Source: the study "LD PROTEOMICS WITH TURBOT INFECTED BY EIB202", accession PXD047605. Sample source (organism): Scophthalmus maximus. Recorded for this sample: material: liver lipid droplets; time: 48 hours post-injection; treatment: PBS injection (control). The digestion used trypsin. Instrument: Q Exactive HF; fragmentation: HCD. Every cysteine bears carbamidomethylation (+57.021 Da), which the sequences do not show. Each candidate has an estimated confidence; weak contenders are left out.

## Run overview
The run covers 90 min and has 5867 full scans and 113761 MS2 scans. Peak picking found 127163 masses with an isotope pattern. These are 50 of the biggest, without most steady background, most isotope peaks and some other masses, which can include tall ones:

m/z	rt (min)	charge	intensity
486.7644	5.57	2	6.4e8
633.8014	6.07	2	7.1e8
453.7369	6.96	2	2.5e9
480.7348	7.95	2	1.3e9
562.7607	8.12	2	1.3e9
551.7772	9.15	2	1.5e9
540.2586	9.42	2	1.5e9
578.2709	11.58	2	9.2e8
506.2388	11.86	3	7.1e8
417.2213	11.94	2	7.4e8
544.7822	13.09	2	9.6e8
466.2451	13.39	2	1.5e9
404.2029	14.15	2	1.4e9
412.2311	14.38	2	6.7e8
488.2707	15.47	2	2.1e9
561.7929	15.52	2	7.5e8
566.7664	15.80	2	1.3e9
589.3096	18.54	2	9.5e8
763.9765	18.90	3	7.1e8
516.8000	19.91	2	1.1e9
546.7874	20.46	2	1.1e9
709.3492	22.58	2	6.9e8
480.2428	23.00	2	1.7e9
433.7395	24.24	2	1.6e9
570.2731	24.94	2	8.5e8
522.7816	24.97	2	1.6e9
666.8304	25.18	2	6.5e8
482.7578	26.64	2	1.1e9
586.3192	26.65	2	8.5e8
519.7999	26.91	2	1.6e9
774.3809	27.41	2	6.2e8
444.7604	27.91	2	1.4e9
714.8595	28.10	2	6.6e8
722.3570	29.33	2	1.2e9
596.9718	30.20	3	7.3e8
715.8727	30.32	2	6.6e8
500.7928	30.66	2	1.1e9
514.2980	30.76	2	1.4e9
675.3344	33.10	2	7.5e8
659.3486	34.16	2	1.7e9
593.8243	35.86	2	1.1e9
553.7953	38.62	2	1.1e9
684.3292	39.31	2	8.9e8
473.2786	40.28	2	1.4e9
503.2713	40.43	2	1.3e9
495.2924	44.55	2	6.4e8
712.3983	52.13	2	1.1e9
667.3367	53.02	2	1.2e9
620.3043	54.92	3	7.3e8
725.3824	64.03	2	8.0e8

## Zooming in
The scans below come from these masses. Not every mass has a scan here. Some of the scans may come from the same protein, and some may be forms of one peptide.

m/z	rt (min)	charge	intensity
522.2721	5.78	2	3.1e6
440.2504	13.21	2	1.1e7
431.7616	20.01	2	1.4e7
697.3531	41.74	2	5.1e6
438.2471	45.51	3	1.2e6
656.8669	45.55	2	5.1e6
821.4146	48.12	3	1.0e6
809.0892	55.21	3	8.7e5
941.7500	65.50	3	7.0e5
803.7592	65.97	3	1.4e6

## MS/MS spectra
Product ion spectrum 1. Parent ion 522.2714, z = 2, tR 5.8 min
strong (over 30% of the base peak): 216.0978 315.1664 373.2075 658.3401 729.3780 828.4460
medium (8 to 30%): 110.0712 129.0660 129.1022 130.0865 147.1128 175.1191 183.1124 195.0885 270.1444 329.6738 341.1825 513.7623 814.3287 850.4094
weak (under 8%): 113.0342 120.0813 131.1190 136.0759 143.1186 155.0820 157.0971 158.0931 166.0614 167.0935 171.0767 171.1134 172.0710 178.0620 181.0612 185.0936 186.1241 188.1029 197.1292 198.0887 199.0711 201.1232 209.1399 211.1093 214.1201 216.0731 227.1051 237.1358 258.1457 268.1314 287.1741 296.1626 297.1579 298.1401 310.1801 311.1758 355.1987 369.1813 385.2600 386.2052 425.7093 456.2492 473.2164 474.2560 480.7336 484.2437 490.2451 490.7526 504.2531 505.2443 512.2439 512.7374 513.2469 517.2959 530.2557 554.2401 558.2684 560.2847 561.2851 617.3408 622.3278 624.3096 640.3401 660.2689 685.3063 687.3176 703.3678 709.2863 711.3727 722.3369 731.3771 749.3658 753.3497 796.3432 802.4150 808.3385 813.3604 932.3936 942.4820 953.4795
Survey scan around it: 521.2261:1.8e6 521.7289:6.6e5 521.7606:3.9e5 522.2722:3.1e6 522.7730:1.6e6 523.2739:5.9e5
Proposed peptide: TNVAPSTPEK
Reliability: 0.99
From: EVA1 domain-containing protein (F2P81_002495, A0A6A4TEJ1)
Marked peaks:
147.1128 y1
373.2075 y3
474.2560 y4
561.2851 y5
658.3401 y6
329.6738 y6^2
729.3780 y7
828.4460 y8
942.4820 y9
216.0978 b2
315.1664 b3
386.2052 b4
129.1022 y1-H2O
130.0865 y1-NH3
258.1457 y2-H2O
355.1987 y3-H2O
456.2492 y4-H2O
711.3727 y7-H2O
198.0887 b2-H2O
199.0711 b2-NH3
297.1579 b3-H2O
298.1401 b3-NH3
188.1029 a2
287.1741 a3
513.7623 p-NH3^2
143.1186 VA-CO internal
157.0971 PS-CO internal
171.1134 VA internal
185.0936 PS internal
186.1241 NV-CO internal
214.1201 NV internal

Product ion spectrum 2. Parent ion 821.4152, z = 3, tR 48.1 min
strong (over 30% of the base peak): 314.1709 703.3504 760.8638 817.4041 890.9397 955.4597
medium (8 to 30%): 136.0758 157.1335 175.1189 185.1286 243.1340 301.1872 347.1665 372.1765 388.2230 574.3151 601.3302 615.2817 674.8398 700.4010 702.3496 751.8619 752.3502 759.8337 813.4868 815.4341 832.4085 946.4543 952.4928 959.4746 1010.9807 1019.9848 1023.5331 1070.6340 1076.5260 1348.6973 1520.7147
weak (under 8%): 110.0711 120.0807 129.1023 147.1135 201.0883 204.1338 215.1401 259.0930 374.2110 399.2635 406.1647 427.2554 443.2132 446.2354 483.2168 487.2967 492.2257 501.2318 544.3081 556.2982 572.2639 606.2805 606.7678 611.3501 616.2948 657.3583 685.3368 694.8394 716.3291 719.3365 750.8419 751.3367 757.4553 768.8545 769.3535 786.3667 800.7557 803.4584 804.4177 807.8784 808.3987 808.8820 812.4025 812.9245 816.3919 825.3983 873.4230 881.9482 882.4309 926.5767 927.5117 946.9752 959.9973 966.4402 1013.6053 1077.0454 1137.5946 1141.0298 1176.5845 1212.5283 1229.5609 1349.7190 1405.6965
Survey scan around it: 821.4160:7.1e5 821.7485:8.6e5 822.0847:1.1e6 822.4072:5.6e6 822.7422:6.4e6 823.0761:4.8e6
Proposed peptide: QGTFHSQQSLDYGSLLVGGVSPGK
Reliability: 0.99
From: Succinate--CoA ligase [ADP/GDP-forming] subunit alpha, mitochondrial (SUCLG1, A0A2U9BPE0)
Marked peaks:
147.1135 y1
204.1338 y2
301.1872 y3
388.2230 y4
487.2967 y5
544.3081 y6
601.3302 y7
700.4010 y8
813.4868 y9
926.5767 y10
1013.6053 y11
1070.6340 y12
1348.6973 y14
786.3667 b7
501.2318 b9^2
1229.5609 b11
615.2817 b11^2
768.8545 b14^2
129.1023 y1-H2O
492.2257 b9-H2O^2
1212.5283 b11-NH3
606.2805 b11-H2O^2
606.7678 b11-NH3^2
716.3291 b13-H2O^2
759.8337 b14-H2O^2
816.3919 b15-H2O^2
873.4230 b16-NH3^2
110.0711 immonium H
120.0807 immonium F
136.0758 immonium Y
769.3535 b14^2 M+1

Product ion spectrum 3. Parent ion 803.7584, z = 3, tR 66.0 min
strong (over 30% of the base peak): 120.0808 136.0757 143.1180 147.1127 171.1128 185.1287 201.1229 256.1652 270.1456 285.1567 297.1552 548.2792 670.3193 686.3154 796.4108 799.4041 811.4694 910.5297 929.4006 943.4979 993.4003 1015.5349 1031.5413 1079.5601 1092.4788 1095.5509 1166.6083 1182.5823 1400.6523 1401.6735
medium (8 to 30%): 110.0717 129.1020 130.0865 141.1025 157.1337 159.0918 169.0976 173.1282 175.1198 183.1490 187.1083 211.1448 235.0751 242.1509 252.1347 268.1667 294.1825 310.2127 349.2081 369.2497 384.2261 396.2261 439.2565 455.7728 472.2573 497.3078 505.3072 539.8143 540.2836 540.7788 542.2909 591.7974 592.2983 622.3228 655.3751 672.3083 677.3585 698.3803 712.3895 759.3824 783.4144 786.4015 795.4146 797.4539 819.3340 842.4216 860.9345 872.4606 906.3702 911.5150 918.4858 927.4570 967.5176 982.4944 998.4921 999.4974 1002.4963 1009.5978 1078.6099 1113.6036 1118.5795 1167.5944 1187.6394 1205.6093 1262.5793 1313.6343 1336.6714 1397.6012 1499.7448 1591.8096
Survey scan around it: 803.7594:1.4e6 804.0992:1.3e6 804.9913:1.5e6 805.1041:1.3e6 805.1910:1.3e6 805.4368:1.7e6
Proposed peptide: IAALQSAGVVVSMSPAQLGSTM[Oxidation]FK
Reliability: 0.99
From: Succinate--CoA ligase [ADP/GDP-forming] subunit alpha, mitochondrial (SUCLG1, A0A2U9BPE0)
Marked peaks:
147.1127 y1
294.1825 y2
686.3154 y6
799.4041 y7
927.4570 y8
998.4921 y9
1095.5509 y10
548.2792 y10^2
1182.5823 y11
591.7974 y11^2
1313.6343 y12
1400.6523 y13
1499.7448 y14
185.1287 b2
256.1652 b3
369.2497 b4
497.3078 b5
655.3751 b7
712.3895 b8
811.4694 b9
910.5297 b10
1009.5978 b11
129.1020 y1-H2O
130.0865 y1-NH3
622.3228 y6-CH4SO
1118.5795 y11-CH4SO
1078.6099 b12-H2O
157.1337 a2
297.1552 PAQ internal
384.2261 AALQ internal
120.0808 immonium F
592.2983 y11^2 M+1
999.4974 y9 M+1
Looks chimeric with: VTSLPLVSSTYGLVSSM[Oxidation]YCTTK [z=3] - b2 201.1229, y3 349.2081, y6 819.3340, y7 906.3702, y8 993.4003, y11 1262.5793

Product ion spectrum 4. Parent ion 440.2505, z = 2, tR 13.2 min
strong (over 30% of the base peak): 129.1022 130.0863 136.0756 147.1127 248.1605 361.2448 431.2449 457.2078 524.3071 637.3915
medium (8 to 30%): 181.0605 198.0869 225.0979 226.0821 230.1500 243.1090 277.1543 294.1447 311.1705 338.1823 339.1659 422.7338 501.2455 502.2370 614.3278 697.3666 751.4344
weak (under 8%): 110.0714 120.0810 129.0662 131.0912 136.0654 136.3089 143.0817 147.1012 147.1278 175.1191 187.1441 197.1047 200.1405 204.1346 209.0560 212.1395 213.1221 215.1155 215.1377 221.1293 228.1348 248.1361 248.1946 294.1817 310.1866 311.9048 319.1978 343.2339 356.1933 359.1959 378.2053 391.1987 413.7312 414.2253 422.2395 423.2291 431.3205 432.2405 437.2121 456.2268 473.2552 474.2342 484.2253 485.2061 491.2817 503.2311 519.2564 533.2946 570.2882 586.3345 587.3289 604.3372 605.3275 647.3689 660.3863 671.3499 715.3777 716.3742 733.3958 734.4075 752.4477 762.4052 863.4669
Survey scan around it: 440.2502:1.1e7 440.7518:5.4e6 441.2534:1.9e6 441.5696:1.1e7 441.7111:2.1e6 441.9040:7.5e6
Proposed peptide: QNLYITK
Reliability: 0.99
From: Succinate--CoA ligase [ADP/GDP-forming] subunit alpha, mitochondrial (SUCLG1, A0A2U9BPE0)
Marked peaks:
147.1127 y1
248.1605 y2
361.2448 y3
524.3071 y4
637.3915 y5
319.1978 y5^2
751.4344 y6
243.1090 b2
356.1933 b3
519.2564 b4
129.1022 y1-H2O
130.0863 y1-NH3
230.1500 y2-H2O
343.2339 y3-H2O
734.4075 y6-NH3
225.0979 b2-H2O
226.0821 b2-NH3
338.1823 b3-H2O
339.1659 b3-NH3
501.2455 b4-H2O
614.3278 b5-H2O
715.3777 b6-H2O
215.1155 a2
431.2449 p-H2O^2
187.1441 IT-CO internal
200.1405 NL-CO internal
215.1377 IT internal
228.1348 NL internal
277.1543 LY internal
378.2053 YIT internal
391.1987 NLY internal
136.0756 immonium Y
131.0912 y1-NH3 M+1

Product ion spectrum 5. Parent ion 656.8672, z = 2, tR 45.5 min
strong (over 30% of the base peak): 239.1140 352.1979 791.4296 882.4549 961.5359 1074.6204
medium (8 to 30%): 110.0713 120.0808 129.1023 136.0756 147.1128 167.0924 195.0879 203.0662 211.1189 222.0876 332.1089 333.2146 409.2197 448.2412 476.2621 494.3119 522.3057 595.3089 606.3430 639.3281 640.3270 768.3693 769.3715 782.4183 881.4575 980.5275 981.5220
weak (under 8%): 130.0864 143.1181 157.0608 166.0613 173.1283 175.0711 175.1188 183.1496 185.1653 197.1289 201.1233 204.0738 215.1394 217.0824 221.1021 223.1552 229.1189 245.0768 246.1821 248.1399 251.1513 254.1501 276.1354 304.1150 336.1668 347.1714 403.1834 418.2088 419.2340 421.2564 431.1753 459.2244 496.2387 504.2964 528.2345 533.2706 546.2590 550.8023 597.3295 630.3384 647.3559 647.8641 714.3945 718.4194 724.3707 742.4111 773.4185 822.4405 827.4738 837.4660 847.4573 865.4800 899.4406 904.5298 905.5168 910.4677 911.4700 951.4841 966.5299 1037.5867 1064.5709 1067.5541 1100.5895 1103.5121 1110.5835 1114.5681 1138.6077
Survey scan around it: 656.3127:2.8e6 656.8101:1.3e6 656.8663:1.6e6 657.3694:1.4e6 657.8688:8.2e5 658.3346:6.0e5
Proposed peptide: THLGLPVFN[Deamidated]SVK
Reliability: 0.99
From: Succinate--CoA ligase [ADP/GDP-forming] subunit alpha, mitochondrial (SUCLG1, A0A2U9BPE0)
Marked peaks:
147.1128 y1
246.1821 y2
333.2146 y3
448.2412 y4
595.3089 y5
791.4296 y7
961.5359 y9
1074.6204 y10
606.3430 y11^2
239.1140 b2
352.1979 b3
409.2197 b4
522.3057 b5
718.4194 b7
980.5275 b9
1067.5541 b10
129.1023 y1-H2O
130.0864 y1-NH3
773.4185 y7-H2O
221.1021 b2-H2O
504.2964 b5-H2O
211.1189 a2
494.3119 a5
647.8641 p-H2O^2
175.0711 N[Deamidated]S-CO internal
197.1289 PV internal
203.0662 N[Deamidated]S internal
223.1552 HL-CO internal
251.1513 HL internal
421.2564 HLGL internal
459.2244 PVFN[Deamidated] internal
546.2590 PVFN[Deamidated]S internal
110.0713 immonium H
120.0808 immonium F

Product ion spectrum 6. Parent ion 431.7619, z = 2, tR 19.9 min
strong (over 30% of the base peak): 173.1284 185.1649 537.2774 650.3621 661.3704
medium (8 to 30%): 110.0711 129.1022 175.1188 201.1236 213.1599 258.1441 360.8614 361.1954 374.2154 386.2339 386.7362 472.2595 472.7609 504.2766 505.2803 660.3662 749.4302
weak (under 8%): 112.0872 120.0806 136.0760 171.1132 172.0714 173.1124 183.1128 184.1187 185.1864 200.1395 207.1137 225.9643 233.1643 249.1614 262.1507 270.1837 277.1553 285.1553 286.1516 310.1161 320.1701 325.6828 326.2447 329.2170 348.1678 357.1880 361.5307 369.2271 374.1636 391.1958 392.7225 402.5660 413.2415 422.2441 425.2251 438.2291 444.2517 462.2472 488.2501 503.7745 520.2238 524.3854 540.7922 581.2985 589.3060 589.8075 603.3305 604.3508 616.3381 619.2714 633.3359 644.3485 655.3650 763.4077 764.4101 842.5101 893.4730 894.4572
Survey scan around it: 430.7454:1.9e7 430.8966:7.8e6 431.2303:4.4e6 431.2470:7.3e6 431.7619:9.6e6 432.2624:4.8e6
Proposed peptide: no peptide assigned

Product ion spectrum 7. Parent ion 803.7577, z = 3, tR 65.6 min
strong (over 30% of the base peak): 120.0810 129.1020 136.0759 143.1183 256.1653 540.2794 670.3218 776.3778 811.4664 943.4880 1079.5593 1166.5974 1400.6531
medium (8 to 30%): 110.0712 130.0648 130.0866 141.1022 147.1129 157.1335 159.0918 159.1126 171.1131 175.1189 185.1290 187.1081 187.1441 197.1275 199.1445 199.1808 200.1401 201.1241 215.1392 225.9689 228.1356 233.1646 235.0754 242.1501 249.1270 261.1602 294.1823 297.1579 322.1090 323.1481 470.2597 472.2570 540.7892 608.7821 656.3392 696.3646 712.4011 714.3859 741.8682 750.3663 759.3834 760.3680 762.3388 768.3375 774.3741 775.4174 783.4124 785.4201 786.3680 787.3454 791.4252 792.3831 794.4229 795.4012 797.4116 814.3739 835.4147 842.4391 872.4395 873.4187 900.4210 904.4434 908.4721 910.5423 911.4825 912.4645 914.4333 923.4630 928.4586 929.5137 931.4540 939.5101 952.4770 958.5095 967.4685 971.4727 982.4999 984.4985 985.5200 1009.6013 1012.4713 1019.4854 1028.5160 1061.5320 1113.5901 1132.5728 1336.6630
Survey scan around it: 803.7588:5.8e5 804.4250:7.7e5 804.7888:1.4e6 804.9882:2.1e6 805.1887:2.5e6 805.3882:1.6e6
The same precursor as scan 3 and at about the same time. A modification may sit on another residue here, which would move the fragments between the two sites. Shared peaks include scan 3's b3, b8, b9, b10, b11, y1, y2 and y13.
Proposed peptide: IAALQSAGVVVSM[Oxidation]SPAQLGSTMFK
Reliability: 0.99
From: Succinate--CoA ligase [ADP/GDP-forming] subunit alpha, mitochondrial (SUCLG1, A0A2U9BPE0)
Marked peaks:
147.1129 y1
294.1823 y2
670.3218 y6
783.4124 y7
982.4999 y9
1079.5593 y10
540.2794 y10^2
1166.5974 y11
1400.6531 y13
750.3663 y14^2
185.1290 b2
256.1653 b3
712.4011 b8
811.4664 b9
910.5423 b10
1009.6013 b11
129.1020 y1-H2O
130.0866 y1-NH3
1061.5320 y10-H2O
1336.6630 y13-CH4SO
904.4434 y18-H2O^2
157.1335 a2
228.1356 AGV internal
297.1579 PAQ internal
322.1090 SM[Oxidation]S internal
120.0810 immonium F

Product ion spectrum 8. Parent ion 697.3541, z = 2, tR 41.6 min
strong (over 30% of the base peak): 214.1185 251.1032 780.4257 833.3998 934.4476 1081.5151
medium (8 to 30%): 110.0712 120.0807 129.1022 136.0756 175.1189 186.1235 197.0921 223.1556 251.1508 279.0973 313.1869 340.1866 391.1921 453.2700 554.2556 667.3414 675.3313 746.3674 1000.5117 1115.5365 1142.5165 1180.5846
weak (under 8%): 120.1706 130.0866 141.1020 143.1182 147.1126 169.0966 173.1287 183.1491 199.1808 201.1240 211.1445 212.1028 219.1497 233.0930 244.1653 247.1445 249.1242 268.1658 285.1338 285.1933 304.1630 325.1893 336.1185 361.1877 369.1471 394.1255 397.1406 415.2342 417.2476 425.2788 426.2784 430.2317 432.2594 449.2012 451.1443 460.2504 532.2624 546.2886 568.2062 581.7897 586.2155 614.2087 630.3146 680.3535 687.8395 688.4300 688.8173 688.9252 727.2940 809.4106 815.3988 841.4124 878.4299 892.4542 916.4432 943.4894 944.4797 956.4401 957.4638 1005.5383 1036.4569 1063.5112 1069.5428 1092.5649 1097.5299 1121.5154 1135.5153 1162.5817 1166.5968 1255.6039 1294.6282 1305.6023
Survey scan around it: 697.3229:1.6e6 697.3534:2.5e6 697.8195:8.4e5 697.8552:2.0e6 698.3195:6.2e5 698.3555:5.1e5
Proposed peptide: VNVFTSAEELER
Reliability: 0.99
From: EVA1 domain-containing protein (F2P81_002495, A0A6A4TEJ1)
Marked peaks:
175.1189 y1
304.1630 y2
417.2476 y3
546.2886 y4
675.3313 y5
746.3674 y6
833.3998 y7
934.4476 y8
1081.5151 y9
1180.5846 y10
1294.6282 y11
214.1185 b2
313.1869 b3
460.2504 b4
916.4432 y8-H2O
1063.5112 y9-H2O
1162.5817 y10-H2O
581.7897 y10-H2O^2
197.0921 b2-NH3
186.1235 a2
285.1933 a3
432.2594 a4
219.1497 VF-CO internal
247.1445 VF internal
249.1242 FT internal
361.1877 NVF internal
120.0807 immonium F
Looks chimeric with: DYDGYLLYSER [z=2] - b2 279.0973, y3 391.1921, b3 394.1255, b4 451.1443, y4 554.2556, b5 614.2087, y5 667.3414, b6 727.2940, y6 780.4257, y7 943.4894, y8 1000.5117, y9 1115.5365

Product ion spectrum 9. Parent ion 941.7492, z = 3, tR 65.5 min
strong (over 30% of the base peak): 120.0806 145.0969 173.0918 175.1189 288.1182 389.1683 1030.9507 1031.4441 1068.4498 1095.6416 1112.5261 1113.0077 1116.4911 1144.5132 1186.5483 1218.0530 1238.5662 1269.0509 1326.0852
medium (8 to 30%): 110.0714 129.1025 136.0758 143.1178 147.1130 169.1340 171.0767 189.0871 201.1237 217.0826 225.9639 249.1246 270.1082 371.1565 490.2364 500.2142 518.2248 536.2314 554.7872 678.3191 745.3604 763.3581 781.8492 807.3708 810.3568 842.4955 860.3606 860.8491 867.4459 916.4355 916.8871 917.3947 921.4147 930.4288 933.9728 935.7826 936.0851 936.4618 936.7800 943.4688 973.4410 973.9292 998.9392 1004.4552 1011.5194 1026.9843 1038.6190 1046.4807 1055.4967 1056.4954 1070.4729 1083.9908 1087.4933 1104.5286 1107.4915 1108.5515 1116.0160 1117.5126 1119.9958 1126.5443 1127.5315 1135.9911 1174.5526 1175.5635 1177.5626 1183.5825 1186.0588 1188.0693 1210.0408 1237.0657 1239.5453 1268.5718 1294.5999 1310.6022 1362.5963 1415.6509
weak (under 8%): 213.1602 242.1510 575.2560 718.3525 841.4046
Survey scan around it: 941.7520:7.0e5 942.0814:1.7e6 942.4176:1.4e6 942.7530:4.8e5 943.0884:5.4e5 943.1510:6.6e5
Proposed peptide: not identified

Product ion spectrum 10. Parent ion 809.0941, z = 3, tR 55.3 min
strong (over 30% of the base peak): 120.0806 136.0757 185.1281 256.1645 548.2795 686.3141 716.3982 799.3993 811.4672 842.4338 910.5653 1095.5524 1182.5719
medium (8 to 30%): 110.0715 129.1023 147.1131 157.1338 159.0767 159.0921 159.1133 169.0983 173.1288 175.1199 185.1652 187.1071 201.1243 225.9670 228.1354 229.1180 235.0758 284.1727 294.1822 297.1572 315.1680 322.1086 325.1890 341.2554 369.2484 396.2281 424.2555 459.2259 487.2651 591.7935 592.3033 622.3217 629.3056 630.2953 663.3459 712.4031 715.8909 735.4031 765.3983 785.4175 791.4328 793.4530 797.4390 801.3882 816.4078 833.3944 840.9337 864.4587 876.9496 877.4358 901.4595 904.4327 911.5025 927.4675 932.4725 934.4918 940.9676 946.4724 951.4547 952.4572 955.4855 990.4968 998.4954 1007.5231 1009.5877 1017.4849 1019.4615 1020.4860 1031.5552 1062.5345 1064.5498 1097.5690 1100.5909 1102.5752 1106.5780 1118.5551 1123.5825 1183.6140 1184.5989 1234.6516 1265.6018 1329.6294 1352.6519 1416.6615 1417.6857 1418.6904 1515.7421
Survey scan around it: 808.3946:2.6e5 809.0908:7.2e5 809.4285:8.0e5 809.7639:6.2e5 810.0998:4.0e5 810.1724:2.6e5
Against scan 3, the neutral mass is about 16.01 Da heavier. Recurring here: that scan's y6, y7, y8, y9, y10, y10^2, y11 and y11^2. Moved by the same mass: that scan's y12 to 1329.6294, y13 to 1416.6615, y14 to 1515.7421.
Proposed peptide: IAALQSAGVVVSM[Oxidation]SPAQLGSTM[Oxidation]FK
Reliability: 0.90
From: Succinate--CoA ligase [ADP/GDP-forming] subunit alpha, mitochondrial (SUCLG1, A0A2U9BPE0)
Marked peaks:
147.1131 y1
294.1822 y2
629.3056 y5
686.3141 y6
799.3993 y7
927.4675 y8
998.4954 y9
1095.5524 y10
548.2795 y10^2
1182.5719 y11
591.7935 y11^2
1329.6294 y12
1416.6615 y13
1515.7421 y14
185.1281 b2
256.1645 b3
369.2484 b4
712.4031 b8
811.4672 b9
1009.5877 b11
129.1023 y1-H2O
622.3217 y6-CH4SO
735.4031 y7-CH4SO
1031.5552 y10-CH4SO
1352.6519 y13-CH4SO
876.9496 y17-H2O^2
877.4358 y17-NH3^2
1020.4860 y20-NH3^2
793.4530 b9-H2O
157.1338 a2
341.2554 a4
228.1354 AGV internal
297.1572 PAQ internal
315.1680 SAGV internal
322.1086 SM[Oxidation]S internal
120.0806 immonium F

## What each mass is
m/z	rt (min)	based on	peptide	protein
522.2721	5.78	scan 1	TNVAPSTPEK	EVA1 domain-containing protein (A0A6A4TEJ1)
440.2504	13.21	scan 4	QNLYITK	SUCLG1
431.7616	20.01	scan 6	no label	-
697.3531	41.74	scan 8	VNVFTSAEELER	EVA1 domain-containing protein (A0A6A4TEJ1)
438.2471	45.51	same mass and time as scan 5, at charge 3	THLGLPVFN[Deamidated]SVK	SUCLG1
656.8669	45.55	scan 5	THLGLPVFN[Deamidated]SVK	SUCLG1
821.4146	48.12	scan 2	QGTFHSQQSLDYGSLLVGGVSPGK	SUCLG1
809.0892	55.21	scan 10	IAALQSAGVVVSM[Oxidation]SPAQLGSTM[Oxidation]FK	SUCLG1
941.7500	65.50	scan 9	no label	-
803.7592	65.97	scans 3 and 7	IAALQSAGVVVSMSPAQLGSTM[Oxidation]FK	SUCLG1

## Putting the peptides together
- Scans 1 and 8: 2 peptides of EVA1 domain-containing protein (F2P81_002495, A0A6A4TEJ1). These scans cover residues 144-153 and 208-219 of its 255 residues.
- Scans 2, 3, 4, 5, 7 and 10: 4 peptides of Succinate--CoA ligase [ADP/GDP-forming] subunit alpha, mitochondrial (SUCLG1, A0A2U9BPE0). These scans cover residues 26-32, 45-68, 72-83 and 300-323 of its 331 residues.